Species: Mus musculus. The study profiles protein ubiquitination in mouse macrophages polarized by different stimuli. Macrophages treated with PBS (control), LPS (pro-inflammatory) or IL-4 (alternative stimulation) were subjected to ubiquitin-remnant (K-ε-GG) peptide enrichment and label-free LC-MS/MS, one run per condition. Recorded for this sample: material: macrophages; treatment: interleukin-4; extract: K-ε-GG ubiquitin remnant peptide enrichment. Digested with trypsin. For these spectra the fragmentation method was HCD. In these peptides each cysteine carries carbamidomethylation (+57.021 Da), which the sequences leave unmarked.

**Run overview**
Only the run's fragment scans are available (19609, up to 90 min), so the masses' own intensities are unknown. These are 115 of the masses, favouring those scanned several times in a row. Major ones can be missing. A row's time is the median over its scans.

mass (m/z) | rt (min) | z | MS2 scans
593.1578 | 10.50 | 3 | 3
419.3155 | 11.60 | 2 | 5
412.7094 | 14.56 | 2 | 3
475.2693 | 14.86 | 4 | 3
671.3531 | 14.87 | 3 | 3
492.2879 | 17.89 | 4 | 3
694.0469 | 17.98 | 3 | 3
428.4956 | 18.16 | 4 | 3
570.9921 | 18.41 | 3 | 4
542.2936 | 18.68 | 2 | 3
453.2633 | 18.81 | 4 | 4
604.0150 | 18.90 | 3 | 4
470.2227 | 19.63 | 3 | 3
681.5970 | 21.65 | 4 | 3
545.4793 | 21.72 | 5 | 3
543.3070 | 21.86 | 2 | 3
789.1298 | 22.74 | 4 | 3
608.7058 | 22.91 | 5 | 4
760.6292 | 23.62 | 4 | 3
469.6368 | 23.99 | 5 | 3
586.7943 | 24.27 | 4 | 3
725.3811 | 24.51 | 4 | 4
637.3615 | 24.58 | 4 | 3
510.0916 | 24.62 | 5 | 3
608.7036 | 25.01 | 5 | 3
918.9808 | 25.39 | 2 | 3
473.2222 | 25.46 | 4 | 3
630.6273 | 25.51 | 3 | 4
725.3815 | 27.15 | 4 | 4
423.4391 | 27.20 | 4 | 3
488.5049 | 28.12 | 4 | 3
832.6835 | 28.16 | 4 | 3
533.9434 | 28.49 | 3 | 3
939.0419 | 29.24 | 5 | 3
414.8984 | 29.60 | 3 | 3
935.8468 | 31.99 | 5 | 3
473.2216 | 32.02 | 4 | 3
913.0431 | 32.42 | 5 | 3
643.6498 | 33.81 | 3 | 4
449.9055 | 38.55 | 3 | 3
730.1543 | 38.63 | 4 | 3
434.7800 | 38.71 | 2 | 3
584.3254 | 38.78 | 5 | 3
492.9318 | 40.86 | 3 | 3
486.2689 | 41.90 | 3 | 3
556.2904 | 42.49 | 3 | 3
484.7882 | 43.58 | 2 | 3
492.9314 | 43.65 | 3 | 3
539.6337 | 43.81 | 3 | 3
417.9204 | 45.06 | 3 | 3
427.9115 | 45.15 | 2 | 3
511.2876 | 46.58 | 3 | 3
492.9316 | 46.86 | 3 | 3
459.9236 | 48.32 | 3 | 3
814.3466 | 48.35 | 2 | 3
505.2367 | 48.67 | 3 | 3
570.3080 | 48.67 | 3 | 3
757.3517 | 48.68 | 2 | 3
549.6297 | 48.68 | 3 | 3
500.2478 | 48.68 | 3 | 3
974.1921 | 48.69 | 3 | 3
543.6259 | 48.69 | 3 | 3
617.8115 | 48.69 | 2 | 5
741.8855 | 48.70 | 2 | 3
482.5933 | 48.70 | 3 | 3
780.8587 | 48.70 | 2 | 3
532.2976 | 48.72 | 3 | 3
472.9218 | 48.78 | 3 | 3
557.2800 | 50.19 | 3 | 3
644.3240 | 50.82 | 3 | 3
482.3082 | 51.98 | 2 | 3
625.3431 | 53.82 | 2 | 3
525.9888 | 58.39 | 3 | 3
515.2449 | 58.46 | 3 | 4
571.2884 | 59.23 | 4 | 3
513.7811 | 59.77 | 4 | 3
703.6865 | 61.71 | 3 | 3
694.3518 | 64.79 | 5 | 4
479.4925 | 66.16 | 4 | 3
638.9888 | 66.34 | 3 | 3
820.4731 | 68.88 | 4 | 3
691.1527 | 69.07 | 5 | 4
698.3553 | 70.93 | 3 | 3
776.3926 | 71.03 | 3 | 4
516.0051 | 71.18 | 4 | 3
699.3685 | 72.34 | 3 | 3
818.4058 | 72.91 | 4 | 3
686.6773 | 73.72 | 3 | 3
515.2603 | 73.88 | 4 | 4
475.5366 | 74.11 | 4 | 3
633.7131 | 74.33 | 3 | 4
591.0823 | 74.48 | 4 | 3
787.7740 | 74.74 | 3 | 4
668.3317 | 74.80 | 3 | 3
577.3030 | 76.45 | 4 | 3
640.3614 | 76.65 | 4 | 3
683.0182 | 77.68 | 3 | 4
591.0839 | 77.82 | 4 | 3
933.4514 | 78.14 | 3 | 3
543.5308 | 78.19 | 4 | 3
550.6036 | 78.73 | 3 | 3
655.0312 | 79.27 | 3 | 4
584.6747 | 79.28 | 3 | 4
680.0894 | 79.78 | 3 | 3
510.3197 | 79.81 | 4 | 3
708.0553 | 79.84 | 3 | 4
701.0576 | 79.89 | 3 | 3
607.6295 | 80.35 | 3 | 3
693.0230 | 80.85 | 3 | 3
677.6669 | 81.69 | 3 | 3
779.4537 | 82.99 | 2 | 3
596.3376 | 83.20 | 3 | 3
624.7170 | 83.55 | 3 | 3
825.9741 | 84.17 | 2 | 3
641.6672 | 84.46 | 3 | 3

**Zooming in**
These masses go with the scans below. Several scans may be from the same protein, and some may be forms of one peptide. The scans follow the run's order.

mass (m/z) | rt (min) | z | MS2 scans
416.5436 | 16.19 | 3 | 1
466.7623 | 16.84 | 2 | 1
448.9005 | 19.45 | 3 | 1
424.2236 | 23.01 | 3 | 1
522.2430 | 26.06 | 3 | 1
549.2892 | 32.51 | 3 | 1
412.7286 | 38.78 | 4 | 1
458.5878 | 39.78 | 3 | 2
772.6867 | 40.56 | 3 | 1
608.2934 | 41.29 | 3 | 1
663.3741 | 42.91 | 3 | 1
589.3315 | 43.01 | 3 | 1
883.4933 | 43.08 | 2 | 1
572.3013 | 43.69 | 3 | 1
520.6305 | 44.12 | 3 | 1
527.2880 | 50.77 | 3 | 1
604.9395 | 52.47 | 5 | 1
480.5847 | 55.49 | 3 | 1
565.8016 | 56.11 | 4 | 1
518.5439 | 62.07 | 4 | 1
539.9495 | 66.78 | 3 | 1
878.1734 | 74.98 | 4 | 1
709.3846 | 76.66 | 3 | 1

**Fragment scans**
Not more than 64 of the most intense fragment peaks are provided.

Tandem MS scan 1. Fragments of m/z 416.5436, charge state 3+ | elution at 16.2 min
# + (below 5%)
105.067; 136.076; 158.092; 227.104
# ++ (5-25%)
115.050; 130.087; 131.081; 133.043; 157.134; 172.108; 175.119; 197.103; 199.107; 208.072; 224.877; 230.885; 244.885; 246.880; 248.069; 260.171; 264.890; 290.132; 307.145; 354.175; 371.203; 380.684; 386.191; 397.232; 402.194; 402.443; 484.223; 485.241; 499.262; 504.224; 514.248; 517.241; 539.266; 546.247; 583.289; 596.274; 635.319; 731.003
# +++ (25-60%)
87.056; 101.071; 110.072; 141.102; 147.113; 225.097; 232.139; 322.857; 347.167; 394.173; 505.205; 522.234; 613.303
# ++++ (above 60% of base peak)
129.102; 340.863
Top hit: K(gg)QQNIQSCK
Estimated probability: 0.99
From: Protein THEMIS2 (Themis2, Q91YX0)
Explained peaks: 147.113 y1 | 307.145 y2 | 394.173 y3 | 522.234 y4 | 635.319 y5 | 371.203 b2 | 499.262 b3 | 613.303 b4 | 129.102 y1-18 | 130.087 y1-17 | 504.224 y4-18 | 505.205 y4-17 | 354.175 b2-17 | 596.274 b4-17 | 87.056 immonium N | 101.071 immonium Q | 133.043 immonium C(cam)

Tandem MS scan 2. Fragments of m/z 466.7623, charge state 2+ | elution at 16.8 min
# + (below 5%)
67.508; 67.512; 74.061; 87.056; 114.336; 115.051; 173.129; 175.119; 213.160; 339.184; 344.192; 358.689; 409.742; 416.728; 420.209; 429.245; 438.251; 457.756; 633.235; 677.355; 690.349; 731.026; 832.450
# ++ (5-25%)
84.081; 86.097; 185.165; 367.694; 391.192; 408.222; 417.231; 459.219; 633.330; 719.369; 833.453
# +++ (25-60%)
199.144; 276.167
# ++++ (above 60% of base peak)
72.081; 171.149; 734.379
Top hit: VVTK(gg)DTR
Estimated probability: 0.99
From: Protein THEMIS2 (Themis2, Q91YX0)
Explained peaks: 175.119 y1 | 276.167 y2 | 391.192 y3 | 633.330 y4 | 734.379 y5 | 367.694 y5^2 | 833.453 y6 | 417.231 y6^2 | 199.144 b2 | 358.689 y5-18^2 | 408.222 y6-18^2 | 171.149 a2 | 457.756 precursor-18^2 | 344.192 TK(gg) internal | 459.219 TK(gg)D internal | 72.081 immonium V | 74.061 immonium T

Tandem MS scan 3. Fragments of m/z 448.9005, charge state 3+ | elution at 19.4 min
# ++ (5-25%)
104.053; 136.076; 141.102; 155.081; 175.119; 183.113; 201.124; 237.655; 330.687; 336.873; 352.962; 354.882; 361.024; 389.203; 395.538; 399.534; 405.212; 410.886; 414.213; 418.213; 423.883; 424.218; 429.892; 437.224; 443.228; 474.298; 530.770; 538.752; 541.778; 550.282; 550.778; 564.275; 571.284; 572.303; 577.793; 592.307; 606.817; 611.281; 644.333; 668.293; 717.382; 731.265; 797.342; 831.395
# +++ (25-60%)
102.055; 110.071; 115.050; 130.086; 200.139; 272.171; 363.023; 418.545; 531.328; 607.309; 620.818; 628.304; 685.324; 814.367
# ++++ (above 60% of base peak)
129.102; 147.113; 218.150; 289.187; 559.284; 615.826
Top hit: NLREDGEK(gg)AAK
Estimated probability: 0.99
From: Guanine nucleotide-binding protein G(i) subunit alpha-3 (Gnai3, Q9DC51)
Explained peaks: 147.113 y1 | 218.150 y2 | 289.187 y3 | 531.328 y4 | 330.687 y5^2 | 717.382 y6 | 559.284 y9^2 | 615.826 y10^2 | 410.886 y10^3 | 628.304 b5 | 685.324 b6 | 814.367 b7 | 564.275 b9^2 | 129.102 y1-18 | 130.086 y1-17 | 201.124 y2-17 | 550.282 y9-18^2 | 606.817 y10-18^2 | 607.309 y10-17^2 | 611.281 b5-17 | 668.293 b6-17 | 797.342 b7-17 | 200.139 a2 | 443.228 precursor-17^3 | 102.055 immonium E

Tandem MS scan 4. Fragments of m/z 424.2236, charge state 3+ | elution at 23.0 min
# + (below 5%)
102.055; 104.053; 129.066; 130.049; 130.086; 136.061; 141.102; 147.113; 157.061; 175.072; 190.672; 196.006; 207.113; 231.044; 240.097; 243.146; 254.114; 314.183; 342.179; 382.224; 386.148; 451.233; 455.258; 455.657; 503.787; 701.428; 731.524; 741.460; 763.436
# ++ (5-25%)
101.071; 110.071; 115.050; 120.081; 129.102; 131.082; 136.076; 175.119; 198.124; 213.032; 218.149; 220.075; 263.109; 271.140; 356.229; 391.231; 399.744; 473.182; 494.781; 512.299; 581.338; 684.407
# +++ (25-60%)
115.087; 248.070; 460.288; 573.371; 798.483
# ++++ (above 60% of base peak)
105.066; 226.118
Top hit: SCPQPQLK(gg)AK
Estimated probability: 0.99
From: Protein THEMIS2 (Themis2, Q91YX0)
Explained peaks: 147.113 y1 | 218.149 y2 | 460.288 y3 | 573.371 y4 | 701.428 y5 | 798.483 y6 | 399.744 y6^2 | 512.299 y8^2 | 248.070 b2 | 473.182 b4 | 129.102 y1-18 | 130.086 y1-17 | 684.407 y5-17 | 391.231 y6-17^2 | 455.258 y7-17^2 | 503.787 y8-17^2 | 220.075 a2 | 386.148 CPQ internal | 451.233 PQPQ internal | 581.338 PQLK(gg) internal | 101.071 immonium Q

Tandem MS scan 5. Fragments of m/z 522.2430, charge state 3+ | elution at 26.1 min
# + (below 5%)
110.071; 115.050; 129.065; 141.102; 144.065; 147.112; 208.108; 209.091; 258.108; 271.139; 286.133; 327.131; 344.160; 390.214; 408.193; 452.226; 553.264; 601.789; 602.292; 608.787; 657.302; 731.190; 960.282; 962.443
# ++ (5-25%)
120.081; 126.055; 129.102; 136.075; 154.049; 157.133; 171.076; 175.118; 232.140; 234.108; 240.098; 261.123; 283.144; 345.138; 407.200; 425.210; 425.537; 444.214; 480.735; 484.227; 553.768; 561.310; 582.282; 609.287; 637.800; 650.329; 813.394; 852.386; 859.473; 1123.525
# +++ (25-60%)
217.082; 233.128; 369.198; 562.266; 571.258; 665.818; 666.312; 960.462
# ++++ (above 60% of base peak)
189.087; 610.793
Top hit: SEQPYFK(gg)SDHGR
Estimated probability: 0.99
From: Class E basic helix-loop-helix protein 40 (Bhlhe40, O35185)
Explained peaks: 175.118 y1 | 232.140 y2 | 369.198 y3 | 484.227 y4 | 571.258 y5 | 286.133 y5^2 | 813.394 y6 | 407.200 y6^2 | 960.462 y7 | 480.735 y7^2 | 1123.525 y8 | 562.266 y8^2 | 610.793 y9^2 | 217.082 b2 | 345.138 b3 | 553.264 y8-18^2 | 601.789 y9-18^2 | 665.818 y10-18^2 | 666.312 y10-17^2 | 327.131 b3-18 | 189.087 a2 | 233.128 PY-28 internal | 240.098 EQ-18 internal | 258.108 EQ internal | 261.123 PY internal | 390.214 FK(gg) internal | 408.193 PYF internal | 650.329 PYFK(gg) internal | 852.386 PYFK(gg)SD internal | 110.071 immonium H | 120.081 immonium F | 136.075 immonium Y | 602.292 y9-18^2 M+1

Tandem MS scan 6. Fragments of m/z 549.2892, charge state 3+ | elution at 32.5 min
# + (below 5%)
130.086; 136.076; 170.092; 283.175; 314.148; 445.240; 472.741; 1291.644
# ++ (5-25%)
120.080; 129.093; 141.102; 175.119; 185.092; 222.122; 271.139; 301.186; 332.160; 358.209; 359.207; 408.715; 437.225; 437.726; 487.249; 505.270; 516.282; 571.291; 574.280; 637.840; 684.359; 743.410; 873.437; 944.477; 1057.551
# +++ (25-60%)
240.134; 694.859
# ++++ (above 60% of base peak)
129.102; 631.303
Top hit: EKPSFLAK(gg)GSEGPGK
Estimated probability: 0.99
From: Class E basic helix-loop-helix protein 40 (Bhlhe40, O35185)
Explained peaks: 301.186 y3 | 358.209 y4 | 487.249 y5 | 574.280 y6 | 631.303 y7 | 873.437 y8 | 437.225 y8^2 | 944.477 y9 | 472.741 y9^2 | 1057.551 y10 | 694.859 y13^2 | 129.102 y1-18 | 130.086 y1-17 | 283.175 y3-18 | 240.134 b2-18 | 571.291 b5-18 | 185.092 PS internal | 314.148 PSF-18 internal | 332.160 PSF internal | 445.240 PSFL internal | 516.282 PSFLA internal | 120.080 immonium F | 437.726 y8^2 M+1

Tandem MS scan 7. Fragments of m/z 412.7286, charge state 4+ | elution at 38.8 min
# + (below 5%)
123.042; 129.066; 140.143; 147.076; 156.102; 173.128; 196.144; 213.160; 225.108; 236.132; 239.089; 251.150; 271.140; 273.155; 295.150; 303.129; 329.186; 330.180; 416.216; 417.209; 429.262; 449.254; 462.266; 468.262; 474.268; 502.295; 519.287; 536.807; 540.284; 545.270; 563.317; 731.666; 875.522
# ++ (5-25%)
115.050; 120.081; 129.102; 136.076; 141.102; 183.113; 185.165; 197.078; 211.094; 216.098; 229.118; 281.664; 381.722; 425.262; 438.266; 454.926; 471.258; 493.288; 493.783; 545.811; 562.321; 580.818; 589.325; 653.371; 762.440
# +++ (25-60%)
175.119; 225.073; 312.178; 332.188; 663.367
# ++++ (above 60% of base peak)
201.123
Top hit: DLK(gg)SSQLVTHLHR
Estimated probability: 0.99
From: Class E basic helix-loop-helix protein 40 (Bhlhe40, O35185)
Explained peaks: 175.119 y1 | 312.178 y2 | 425.262 y3 | 562.321 y4 | 281.664 y4^2 | 663.367 y5 | 332.188 y5^2 | 762.440 y6 | 381.722 y6^2 | 875.522 y7 | 438.266 y7^2 | 502.295 y8^2 | 545.811 y9^2 | 589.325 y10^2 | 229.118 b2 | 471.258 b3 | 236.132 b3^2 | 295.150 y2-17 | 429.262 y7-18^2 | 493.288 y8-18^2 | 493.783 y8-17^2 | 536.807 y9-18^2 | 580.818 y10-17^2 | 201.123 a2 | 185.165 LV-28 internal | 213.160 LV internal | 216.098 SQ internal | 251.150 HL internal | 303.129 SSQ internal | 330.180 K(gg)S internal | 416.216 SSQL internal | 417.209 K(gg)SS internal | 545.270 K(gg)SSQ internal

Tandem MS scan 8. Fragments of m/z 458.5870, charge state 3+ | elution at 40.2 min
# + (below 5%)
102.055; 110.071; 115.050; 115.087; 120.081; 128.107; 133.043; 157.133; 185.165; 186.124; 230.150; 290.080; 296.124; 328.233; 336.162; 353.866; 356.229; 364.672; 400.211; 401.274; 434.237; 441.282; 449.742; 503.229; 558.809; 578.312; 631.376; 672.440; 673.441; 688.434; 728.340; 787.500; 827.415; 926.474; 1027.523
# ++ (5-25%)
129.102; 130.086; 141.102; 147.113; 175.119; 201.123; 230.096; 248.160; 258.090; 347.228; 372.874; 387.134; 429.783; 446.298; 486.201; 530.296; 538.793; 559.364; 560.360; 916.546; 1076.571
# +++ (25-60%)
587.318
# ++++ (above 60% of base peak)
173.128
Top hit: SLPCEVK(gg)VVTK
Estimated probability: 0.99
From: Protein THEMIS2 (Themis2, Q91YX0)
Explained peaks: 147.113 y1 | 248.160 y2 | 347.228 y3 | 446.298 y4 | 688.434 y5 | 787.500 y6 | 916.546 y7 | 1076.571 y8 | 538.793 y8^2 | 587.318 y9^2 | 201.123 b2 | 1027.523 b8 | 129.102 y1-18 | 130.086 y1-17 | 230.150 y2-18 | 578.312 y9-18^2 | 173.128 a2 | 230.096 PC-28 internal | 258.090 PC internal | 290.080 CE internal | 387.134 PCE internal | 441.282 VK(gg)V internal | 486.201 PCEV internal | 728.340 PCEVK(gg) internal | 102.055 immonium E | 133.043 immonium C(cam)

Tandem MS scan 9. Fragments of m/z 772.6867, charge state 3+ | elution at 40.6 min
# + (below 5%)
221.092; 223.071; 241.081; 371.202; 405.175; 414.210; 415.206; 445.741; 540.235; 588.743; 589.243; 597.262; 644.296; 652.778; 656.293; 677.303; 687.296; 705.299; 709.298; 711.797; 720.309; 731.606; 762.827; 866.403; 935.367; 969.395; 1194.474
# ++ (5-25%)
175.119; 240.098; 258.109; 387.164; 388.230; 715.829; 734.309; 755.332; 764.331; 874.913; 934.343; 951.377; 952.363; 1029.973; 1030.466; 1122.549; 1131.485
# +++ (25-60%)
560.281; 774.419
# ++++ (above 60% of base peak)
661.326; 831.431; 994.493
Top hit: EQFYHSCK(gg)QYGITGDNVR
Estimated probability: 0.99
From: CDK5 regulatory subunit-associated protein 3 (Cdk5rap3, Q99LM2)
Explained peaks: 175.119 y1 | 388.230 y3 | 560.281 y5 | 661.326 y6 | 774.419 y7 | 831.431 y8 | 994.493 y9 | 1122.549 y10 | 874.913 y14^2 | 1029.973 y16^2 | 258.109 b2 | 405.175 b3 | 705.299 b5 | 952.363 b7 | 371.202 y3-17 | 644.296 y6-17 | 866.403 y14-17^2 | 240.098 b2-18 | 241.081 b2-17 | 387.164 b3-18 | 687.296 b5-18 | 934.343 b7-18 | 588.743 b8-18^2 | 589.243 b8-17^2 | 652.778 b9-18^2 | 734.309 b10-18^2 | 762.827 b11-18^2 | 677.303 a5 | 221.092 YG internal | 1030.466 y16^2 M+1

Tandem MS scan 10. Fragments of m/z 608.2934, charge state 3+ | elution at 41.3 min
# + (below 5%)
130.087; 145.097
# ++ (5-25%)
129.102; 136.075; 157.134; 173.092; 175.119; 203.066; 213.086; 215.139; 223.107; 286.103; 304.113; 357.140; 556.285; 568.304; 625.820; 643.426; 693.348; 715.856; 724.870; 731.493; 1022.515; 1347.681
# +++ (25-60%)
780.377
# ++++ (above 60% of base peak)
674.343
Top hit: SDTATPDIK(gg)SHYAFR
Estimated probability: 0.99
From: Calcium and integrin-binding protein 1 (Cib1, Q9Z0F4)
Explained peaks: 175.119 y1 | 556.285 y4 | 693.348 y5 | 780.377 y6 | 1022.515 y7 | 568.304 y8^2 | 625.820 y9^2 | 1347.681 y10 | 674.343 y10^2 | 724.870 y11^2 | 203.066 b2 | 304.113 b3 | 715.856 y11-18^2 | 286.103 b3-18 | 357.140 b4-18 | 145.097 TA-28 internal | 173.092 TA internal | 213.086 PD internal | 136.075 immonium Y

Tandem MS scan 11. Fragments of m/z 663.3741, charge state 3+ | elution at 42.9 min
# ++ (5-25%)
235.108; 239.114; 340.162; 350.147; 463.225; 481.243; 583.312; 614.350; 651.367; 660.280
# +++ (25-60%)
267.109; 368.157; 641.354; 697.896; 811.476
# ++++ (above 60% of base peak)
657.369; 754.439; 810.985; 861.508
Top hit: (ac)-SHTILLVQPTK(gg)RPEGR
Estimated probability: 0.90
From: Enhancer of rudimentary homolog (Erh, P84089)
Explained peaks: 641.354 y10^2 | 697.896 y11^2 | 754.439 y12^2 | 810.985 y13^2 | 861.508 y14^2 | 267.109 b2 | 368.157 b3 | 481.243 b4 | 583.312 y9-17^2 | 350.147 b3-18 | 463.225 b4-18 | 239.114 a2 | 340.162 a3 | 657.369 precursor-18^3

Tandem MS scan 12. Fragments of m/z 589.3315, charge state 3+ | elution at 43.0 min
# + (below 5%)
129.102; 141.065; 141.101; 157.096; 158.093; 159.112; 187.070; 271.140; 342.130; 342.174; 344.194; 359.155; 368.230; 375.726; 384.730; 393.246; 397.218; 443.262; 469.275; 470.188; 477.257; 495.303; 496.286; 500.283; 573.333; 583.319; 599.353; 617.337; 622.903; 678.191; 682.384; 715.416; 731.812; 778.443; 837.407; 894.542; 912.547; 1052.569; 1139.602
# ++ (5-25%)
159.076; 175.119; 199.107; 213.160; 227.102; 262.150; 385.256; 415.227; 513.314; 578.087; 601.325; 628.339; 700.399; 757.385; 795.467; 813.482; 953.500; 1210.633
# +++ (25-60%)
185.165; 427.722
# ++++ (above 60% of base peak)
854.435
Top hit: IVTK(gg)ASVVPEDQPLR
Estimated probability: 0.99
From: Protein THEMIS2 (Themis2, Q91YX0)
Explained peaks: 175.119 y1 | 385.256 y3 | 513.314 y4 | 628.339 y5 | 757.385 y6 | 854.435 y7 | 427.722 y7^2 | 953.500 y8 | 477.257 y8^2 | 1052.569 y9 | 1139.602 y10 | 1210.633 y11 | 213.160 b2 | 813.482 b7 | 912.547 b8 | 158.093 y1-17 | 368.230 y3-17 | 495.303 y4-18 | 496.286 y4-17 | 837.407 y7-17 | 795.467 b7-18 | 894.542 b8-18 | 185.165 a2 | 583.319 precursor-18^3 | 141.065 AS-18 internal | 159.076 AS internal | 199.107 PE-28 internal | 227.102 PE internal | 342.130 PED internal | 344.194 TK(gg) internal | 397.218 TK(gg)A-18 internal | 415.227 TK(gg)A internal | 443.262 VTK(gg) internal | 470.188 PEDQ internal | 500.283 K(gg)ASV internal

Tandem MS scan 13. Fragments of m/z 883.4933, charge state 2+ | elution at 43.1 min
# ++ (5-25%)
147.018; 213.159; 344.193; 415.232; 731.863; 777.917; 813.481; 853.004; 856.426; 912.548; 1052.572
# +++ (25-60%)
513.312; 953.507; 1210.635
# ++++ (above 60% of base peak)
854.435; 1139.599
Same neutral mass as scan 12, at another charge and at about the same time. The peaks in common include that scan's b7, b8, y4, y7, y8, y9, y10 and y11.
Top hit: IVTK(gg)ASVVPEDQPLR
Estimated probability: 0.99
From: Protein THEMIS2 (Themis2, Q91YX0)
Explained peaks: 513.312 y4 | 854.435 y7 | 953.507 y8 | 1052.572 y9 | 1139.599 y10 | 1210.635 y11 | 213.159 b2 | 813.481 b7 | 912.548 b8 | 344.193 TK(gg) internal | 415.232 TK(gg)A internal

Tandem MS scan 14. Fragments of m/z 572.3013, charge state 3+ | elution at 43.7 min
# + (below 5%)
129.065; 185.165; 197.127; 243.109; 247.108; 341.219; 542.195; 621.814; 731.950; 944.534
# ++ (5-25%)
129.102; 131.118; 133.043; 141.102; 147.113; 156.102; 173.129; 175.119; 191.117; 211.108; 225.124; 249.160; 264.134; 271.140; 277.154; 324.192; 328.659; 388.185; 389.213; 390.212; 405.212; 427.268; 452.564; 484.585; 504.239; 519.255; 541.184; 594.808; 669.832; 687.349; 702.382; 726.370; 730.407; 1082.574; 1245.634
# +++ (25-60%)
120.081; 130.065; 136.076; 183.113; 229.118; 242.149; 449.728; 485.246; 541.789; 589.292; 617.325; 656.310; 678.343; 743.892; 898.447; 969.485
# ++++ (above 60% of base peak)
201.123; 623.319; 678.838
Top hit: EVLQYLAK(gg)HENTR
Estimated probability: 0.99
From: Class E basic helix-loop-helix protein 40 (Bhlhe40, O35185)
Explained peaks: 175.119 y1 | 390.212 y3 | 519.255 y4 | 656.310 y5 | 328.659 y5^2 | 898.447 y6 | 449.728 y6^2 | 969.485 y7 | 485.246 y7^2 | 1082.574 y8 | 541.789 y8^2 | 1245.634 y9 | 623.319 y9^2 | 687.349 y10^2 | 743.892 y11^2 | 229.118 b2 | 678.343 y10-18^2 | 678.838 y10-17^2 | 211.108 b2-18 | 324.192 b3-18 | 201.123 a2 | 242.149 LQ internal | 249.160 YL-28 internal | 277.154 YL internal | 341.219 VLQ internal | 405.212 LQY internal | 427.268 LAK(gg) internal | 136.076 immonium Y

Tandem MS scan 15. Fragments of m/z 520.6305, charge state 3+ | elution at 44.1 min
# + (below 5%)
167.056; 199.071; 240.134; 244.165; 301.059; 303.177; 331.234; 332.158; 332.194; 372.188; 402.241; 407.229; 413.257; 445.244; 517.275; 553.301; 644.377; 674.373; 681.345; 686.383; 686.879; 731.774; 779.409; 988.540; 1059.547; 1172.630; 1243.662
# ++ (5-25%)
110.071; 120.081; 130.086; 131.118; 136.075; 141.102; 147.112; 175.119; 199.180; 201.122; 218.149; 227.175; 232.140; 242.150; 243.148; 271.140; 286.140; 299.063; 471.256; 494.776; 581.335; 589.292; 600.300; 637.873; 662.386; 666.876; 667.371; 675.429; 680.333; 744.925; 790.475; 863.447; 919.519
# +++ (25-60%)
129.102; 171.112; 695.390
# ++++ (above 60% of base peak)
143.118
Top hit: AVDLK(gg)EKPSFLAK
Estimated probability: 0.99
From: Class E basic helix-loop-helix protein 40 (Bhlhe40, O35185)
Explained peaks: 147.112 y1 | 218.149 y2 | 331.234 y3 | 662.386 y6 | 790.475 y7 | 919.519 y8 | 581.335 y9^2 | 637.873 y10^2 | 695.390 y11^2 | 744.925 y12^2 | 171.112 b2 | 286.140 b3 | 129.102 y1-18 | 130.086 y1-17 | 201.122 y2-17 | 644.377 y6-18 | 686.383 y11-18^2 | 686.879 y11-17^2 | 143.118 a2 | 332.158 PSF internal | 332.194 FLA internal | 372.188 K(gg)E internal | 445.244 PSFL internal | 471.256 DLK(gg) internal | 600.300 DLK(gg)E internal | 120.081 immonium F

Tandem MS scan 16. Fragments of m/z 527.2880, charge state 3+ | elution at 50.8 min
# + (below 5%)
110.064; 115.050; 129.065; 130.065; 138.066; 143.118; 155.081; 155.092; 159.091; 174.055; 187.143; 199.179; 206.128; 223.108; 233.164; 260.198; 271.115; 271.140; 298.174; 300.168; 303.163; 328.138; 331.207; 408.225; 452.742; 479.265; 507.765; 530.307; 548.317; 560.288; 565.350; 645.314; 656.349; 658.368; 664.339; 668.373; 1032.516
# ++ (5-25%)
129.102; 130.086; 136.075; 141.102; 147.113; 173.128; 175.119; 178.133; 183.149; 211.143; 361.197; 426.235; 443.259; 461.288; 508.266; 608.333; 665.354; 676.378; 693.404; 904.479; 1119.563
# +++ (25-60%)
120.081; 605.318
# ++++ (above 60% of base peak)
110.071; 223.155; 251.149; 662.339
Top hit: HLPLSQK(gg)GPFWR
Estimated probability: 0.99
From: Protein THEMIS2 (Themis2, Q91YX0)
Explained peaks: 175.119 y1 | 361.197 y2 | 508.266 y3 | 605.318 y4 | 303.163 y4^2 | 662.339 y5 | 904.479 y6 | 452.742 y6^2 | 1119.563 y8 | 560.288 y8^2 | 665.354 y10^2 | 251.149 b2 | 461.288 b4 | 548.317 b5 | 676.378 b6 | 645.314 y5-17 | 656.349 y10-18^2 | 530.307 b5-18 | 658.368 b6-18 | 479.265 b8-18^2 | 223.155 a2 | 155.081 GP internal | 183.149 LP-28 internal | 211.143 LP internal | 298.174 PLS internal | 300.168 K(gg)G internal | 426.235 PLSQ internal | 668.373 PLSQK(gg) internal | 110.071 immonium H | 120.081 immonium F | 159.091 immonium W

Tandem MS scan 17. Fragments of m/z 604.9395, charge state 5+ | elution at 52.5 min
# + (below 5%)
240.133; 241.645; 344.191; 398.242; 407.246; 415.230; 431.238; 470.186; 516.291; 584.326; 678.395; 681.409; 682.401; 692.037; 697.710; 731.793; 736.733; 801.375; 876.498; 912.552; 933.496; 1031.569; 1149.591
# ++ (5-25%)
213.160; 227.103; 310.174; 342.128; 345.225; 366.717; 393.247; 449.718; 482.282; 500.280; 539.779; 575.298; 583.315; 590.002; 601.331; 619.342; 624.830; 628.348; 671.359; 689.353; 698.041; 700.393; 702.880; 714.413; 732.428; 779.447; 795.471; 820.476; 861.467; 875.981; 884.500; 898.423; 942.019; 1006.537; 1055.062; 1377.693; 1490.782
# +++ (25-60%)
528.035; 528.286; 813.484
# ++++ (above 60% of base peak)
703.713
Relative to scan 12, this peptide measures about 1254.69 Da heavier. Shared peaks include that scan's b2, b7 and b8. Moved by the same mass, divided by the ion's charge: scan 12's y7^2 to 1055.062 (y18^2 here).
Top hit: IVTK(gg)ASVVPEDQPLRLEAVEIHHGIR
Estimated probability: 0.99
From: Protein THEMIS2 (Themis2, Q91YX0)
Explained peaks: 345.225 y3 | 482.282 y4 | 241.645 y4^2 | 619.342 y5 | 310.174 y5^2 | 732.428 y6 | 366.717 y6^2 | 861.467 y7 | 431.238 y7^2 | 1031.569 y9 | 516.291 y9^2 | 820.476 y14^2 | 884.500 y15^2 | 590.002 y15^3 | 942.019 y16^2 | 628.348 y16^3 | 1006.537 y17^2 | 671.359 y17^3 | 1055.062 y18^2 | 703.713 y18^3 | 736.733 y19^3 | 213.160 b2 | 714.413 b6 | 813.484 b7 | 407.246 b7^2 | 912.552 b8 | 875.981 y15-17^2 | 933.496 y16-17^2 | 795.471 b7-18 | 398.242 b7-18^2 | 601.331 precursor-18^5 | 227.103 PE internal | 342.128 PED internal | 344.191 TK(gg) internal | 415.230 TK(gg)A internal | 470.186 PEDQ internal | 500.280 K(gg)ASV internal

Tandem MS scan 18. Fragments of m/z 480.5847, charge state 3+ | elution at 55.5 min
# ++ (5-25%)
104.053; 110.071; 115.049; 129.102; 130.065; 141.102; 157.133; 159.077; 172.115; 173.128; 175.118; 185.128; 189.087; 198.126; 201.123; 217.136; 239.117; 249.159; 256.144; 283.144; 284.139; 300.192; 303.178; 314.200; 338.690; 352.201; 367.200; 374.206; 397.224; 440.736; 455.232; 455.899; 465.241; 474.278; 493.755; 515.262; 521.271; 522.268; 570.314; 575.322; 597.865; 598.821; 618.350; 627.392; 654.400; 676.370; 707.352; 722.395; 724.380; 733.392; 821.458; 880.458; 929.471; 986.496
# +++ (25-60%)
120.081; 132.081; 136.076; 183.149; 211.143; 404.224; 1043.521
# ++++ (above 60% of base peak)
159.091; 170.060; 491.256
Top hit: WPIYFK(gg)STQR
Estimated probability: 0.99
From: Protein THEMIS2 (Themis2, Q91YX0)
Explained peaks: 175.118 y1 | 303.178 y2 | 404.224 y3 | 491.256 y4 | 733.392 y5 | 367.200 y5^2 | 880.458 y6 | 440.736 y6^2 | 1043.521 y7 | 522.268 y7^2 | 284.139 b2 | 397.224 b3 | 707.352 b5 | 256.144 a2 | 183.149 PI-28 internal | 189.087 ST internal | 211.143 PI internal | 374.206 PIY internal | 521.271 PIYF internal | 120.081 immonium F | 136.076 immonium Y | 159.091 immonium W

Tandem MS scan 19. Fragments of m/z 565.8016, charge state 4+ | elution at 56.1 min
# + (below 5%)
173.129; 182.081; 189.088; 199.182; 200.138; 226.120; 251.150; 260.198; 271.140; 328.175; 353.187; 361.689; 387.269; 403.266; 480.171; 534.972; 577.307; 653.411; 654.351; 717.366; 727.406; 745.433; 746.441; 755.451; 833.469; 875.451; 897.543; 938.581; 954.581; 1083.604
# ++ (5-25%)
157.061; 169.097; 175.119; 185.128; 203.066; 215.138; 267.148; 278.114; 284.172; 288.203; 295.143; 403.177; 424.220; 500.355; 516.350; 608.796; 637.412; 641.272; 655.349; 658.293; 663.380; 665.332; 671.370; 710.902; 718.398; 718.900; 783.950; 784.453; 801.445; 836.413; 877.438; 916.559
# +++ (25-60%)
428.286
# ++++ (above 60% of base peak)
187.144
Top hit: CK(gg)PSAPQTLHQILQDPALK picked at isotope +1
Estimated probability: 0.85
From: Protein THEMIS2 (Themis2, Q91YX0)
Explained peaks: 260.198 y2 | 428.286 y4 | 671.370 y6 | 784.453 y7 | 897.543 y8 | 801.445 y14^2 | 403.177 b2 | 658.293 b5 | 654.351 y6-17 | 641.272 b5-17 | 608.796 b10-18^2 | 577.307 PQTLH internal | 655.349 y6-17 M+1

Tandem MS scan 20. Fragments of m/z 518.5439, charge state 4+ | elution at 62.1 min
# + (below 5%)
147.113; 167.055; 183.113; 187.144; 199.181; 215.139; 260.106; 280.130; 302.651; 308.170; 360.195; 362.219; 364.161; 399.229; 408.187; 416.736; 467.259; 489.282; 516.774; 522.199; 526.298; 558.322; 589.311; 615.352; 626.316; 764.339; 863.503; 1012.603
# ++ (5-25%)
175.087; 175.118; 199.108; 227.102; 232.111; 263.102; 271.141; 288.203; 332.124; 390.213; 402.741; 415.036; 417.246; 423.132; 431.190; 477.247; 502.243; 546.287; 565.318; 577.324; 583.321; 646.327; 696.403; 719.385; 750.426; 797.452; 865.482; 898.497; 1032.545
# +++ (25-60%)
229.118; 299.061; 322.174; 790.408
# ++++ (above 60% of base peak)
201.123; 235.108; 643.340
Top hit: DLLPEHLK(gg)LTTLGHLEK
Estimated probability: 0.99
From: Class E basic helix-loop-helix protein 40 (Bhlhe40, O35185) (or a close relative)
Explained peaks: 147.113 y1 | 526.298 y4 | 583.321 y5 | 696.403 y6 | 797.452 y7 | 399.229 y7^2 | 898.497 y8 | 865.482 y14^2 | 577.324 y14^3 | 229.118 b2 | 201.123 a2 | 308.170 LGH internal | 364.161 PEH internal | 477.247 LPEH internal | 558.322 K(gg)LTT internal | 719.385 PEHLK(gg) internal

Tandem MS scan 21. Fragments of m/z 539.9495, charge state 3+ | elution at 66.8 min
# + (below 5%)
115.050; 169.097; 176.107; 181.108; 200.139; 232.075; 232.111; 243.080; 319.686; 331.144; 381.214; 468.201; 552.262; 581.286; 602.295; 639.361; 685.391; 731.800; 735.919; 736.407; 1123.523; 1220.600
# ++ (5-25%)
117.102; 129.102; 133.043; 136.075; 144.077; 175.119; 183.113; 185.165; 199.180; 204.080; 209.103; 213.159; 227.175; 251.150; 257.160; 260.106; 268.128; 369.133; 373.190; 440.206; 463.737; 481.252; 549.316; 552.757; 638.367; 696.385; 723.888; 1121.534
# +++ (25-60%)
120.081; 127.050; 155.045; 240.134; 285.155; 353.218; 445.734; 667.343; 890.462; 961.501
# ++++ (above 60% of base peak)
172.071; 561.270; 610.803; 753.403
Top hit: GNLLVCAHGFNFIR
Estimated probability: 0.99
From: Cytosolic purine 5'-nucleotidase (Nt5c2, Q3V1L4)
Explained peaks: 175.119 y1 | 549.316 y4 | 696.385 y5 | 753.403 y6 | 890.462 y7 | 445.734 y7^2 | 961.501 y8 | 481.252 y8^2 | 1121.534 y9 | 561.270 y9^2 | 1220.600 y10 | 610.803 y10^2 | 667.343 y11^2 | 723.888 y12^2 | 172.071 b2 | 285.155 b3 | 552.757 y9-17^2 | 602.295 y10-17^2 | 155.045 b2-17 | 268.128 b3-17 | 381.214 b4-17 | 144.077 a2 | 257.160 a3 | 181.108 AH-28 internal | 185.165 LV-28 internal | 199.180 LL-28 internal | 204.080 CA-28 internal | 209.103 AH internal | 213.159 LV internal | 227.175 LL internal | 232.075 CA internal | 232.111 VC-28 internal | 260.106 VC internal | 331.144 VCA internal | 369.133 CAH internal | 373.190 LVC internal | 468.201 VCAH internal | 120.081 immonium F | 133.043 immonium C(cam)

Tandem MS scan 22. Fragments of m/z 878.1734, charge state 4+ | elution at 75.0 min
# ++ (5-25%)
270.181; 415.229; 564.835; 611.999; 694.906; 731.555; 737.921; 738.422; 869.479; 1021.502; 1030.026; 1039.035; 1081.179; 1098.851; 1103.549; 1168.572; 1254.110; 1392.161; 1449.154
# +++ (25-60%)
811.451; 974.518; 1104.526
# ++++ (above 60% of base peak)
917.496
Top hit: VVATK(gg)DCDGNEEENPDFSFLAVGDRLEVLR picked at isotope +1
Estimated probability: 0.60
From: Protein THEMIS2 (Themis2, Q91YX0), if the peptide is right
Explained peaks: 737.921 y13^2 | 811.451 y14^2 | 917.496 y16^2 | 611.999 y16^3 | 974.518 y17^2 | 1039.035 y18^2 | 1103.549 y19^2 | 270.181 b3 | 1030.026 y18-18^2 | 415.229 ATK(gg) internal | 738.422 y13^2 M+1

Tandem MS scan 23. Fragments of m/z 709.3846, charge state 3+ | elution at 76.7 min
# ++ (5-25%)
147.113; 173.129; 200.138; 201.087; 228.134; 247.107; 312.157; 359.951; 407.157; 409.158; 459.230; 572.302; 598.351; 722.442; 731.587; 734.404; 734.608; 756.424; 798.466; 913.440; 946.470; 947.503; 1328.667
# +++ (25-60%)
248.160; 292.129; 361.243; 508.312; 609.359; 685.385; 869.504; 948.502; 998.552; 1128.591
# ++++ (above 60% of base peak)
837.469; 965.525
Top hit: LSK(gg)ELLAEYQDLTFLTK
Estimated probability: 0.99
From: Calcium and integrin-binding protein 1 (Cib1, Q9Z0F4)
Explained peaks: 147.113 y1 | 248.160 y2 | 361.243 y3 | 508.312 y4 | 609.359 y5 | 722.442 y6 | 837.469 y7 | 965.525 y8 | 1128.591 y9 | 1328.667 y11 | 572.302 b4 | 685.385 b5 | 798.466 b6 | 869.504 b7 | 998.552 b8 | 948.502 y8-17 | 173.129 a2 | 201.087 AE internal | 292.129 YQ internal | 407.157 YQD internal | 598.351 K(gg)ELL internal

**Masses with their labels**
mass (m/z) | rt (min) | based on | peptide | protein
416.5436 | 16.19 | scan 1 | K(gg)QQNIQSCK | Themis2
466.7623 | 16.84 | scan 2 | VVTK(gg)DTR | Themis2
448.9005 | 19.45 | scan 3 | NLREDGEK(gg)AAK | Gnai3
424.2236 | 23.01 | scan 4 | SCPQPQLK(gg)AK | Themis2
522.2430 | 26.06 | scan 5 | SEQPYFK(gg)SDHGR | Bhlhe40
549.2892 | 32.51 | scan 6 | EKPSFLAK(gg)GSEGPGK | Bhlhe40
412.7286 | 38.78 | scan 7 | DLK(gg)SSQLVTHLHR | Bhlhe40
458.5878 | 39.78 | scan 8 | SLPCEVK(gg)VVTK | Themis2
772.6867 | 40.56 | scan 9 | EQFYHSCK(gg)QYGITGDNVR | Cdk5rap3
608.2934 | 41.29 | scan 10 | SDTATPDIK(gg)SHYAFR | Cib1
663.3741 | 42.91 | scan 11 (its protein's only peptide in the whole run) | (ac)-SHTILLVQPTK(gg)RPEGR | Erh (rests on one peptide)
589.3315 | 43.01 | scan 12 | IVTK(gg)ASVVPEDQPLR | Themis2
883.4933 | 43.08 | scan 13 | IVTK(gg)ASVVPEDQPLR | Themis2
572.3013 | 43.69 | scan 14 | EVLQYLAK(gg)HENTR | Bhlhe40
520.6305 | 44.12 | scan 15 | AVDLK(gg)EKPSFLAK | Bhlhe40
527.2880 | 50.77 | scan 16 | HLPLSQK(gg)GPFWR | Themis2
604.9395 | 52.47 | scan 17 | IVTK(gg)ASVVPEDQPLRLEAVEIHHGIR | Themis2
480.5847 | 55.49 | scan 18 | WPIYFK(gg)STQR | Themis2
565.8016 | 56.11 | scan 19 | CK(gg)PSAPQTLHQILQDPALK picked at isotope +1 | Themis2
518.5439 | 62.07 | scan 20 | DLLPEHLK(gg)LTTLGHLEK | Bhlhe40 (or a close relative)
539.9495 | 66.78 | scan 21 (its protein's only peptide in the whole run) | GNLLVCAHGFNFIR | Nt5c2 (rests on one peptide)
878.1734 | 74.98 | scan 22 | VVATK(gg)DCDGNEEENPDFSFLAVGDRLEVLR picked at isotope +1 (uncertain) | Themis2, if the peptide is right
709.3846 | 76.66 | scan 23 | LSK(gg)ELLAEYQDLTFLTK | Cib1

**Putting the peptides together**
- Scans 1, 2, 4, 8, 12, 13, 16, 17, 18 and 19: 9 peptides of Protein THEMIS2 (Themis2, Q91YX0). These scans cover residues 107-142, 157-187, 451-464, 564-572 and 586-595 of its 663 residues. Scan 22 may belong here too.
- Scans 5, 6, 7, 14, 15 and 20: 6 peptides of Class E basic helix-loop-helix protein 40 (Bhlhe40, O35185). These scans cover residues 77-93, 152-177, 198-217 and 256-267 of its 411 residues. 1 of the peptides could also come from a close relative.
- Scans 10 and 23: 2 peptides of Calcium and integrin-binding protein 1 (Cib1, Q9Z0F4). These scans cover residues 8-24 and 99-113 of its 191 residues.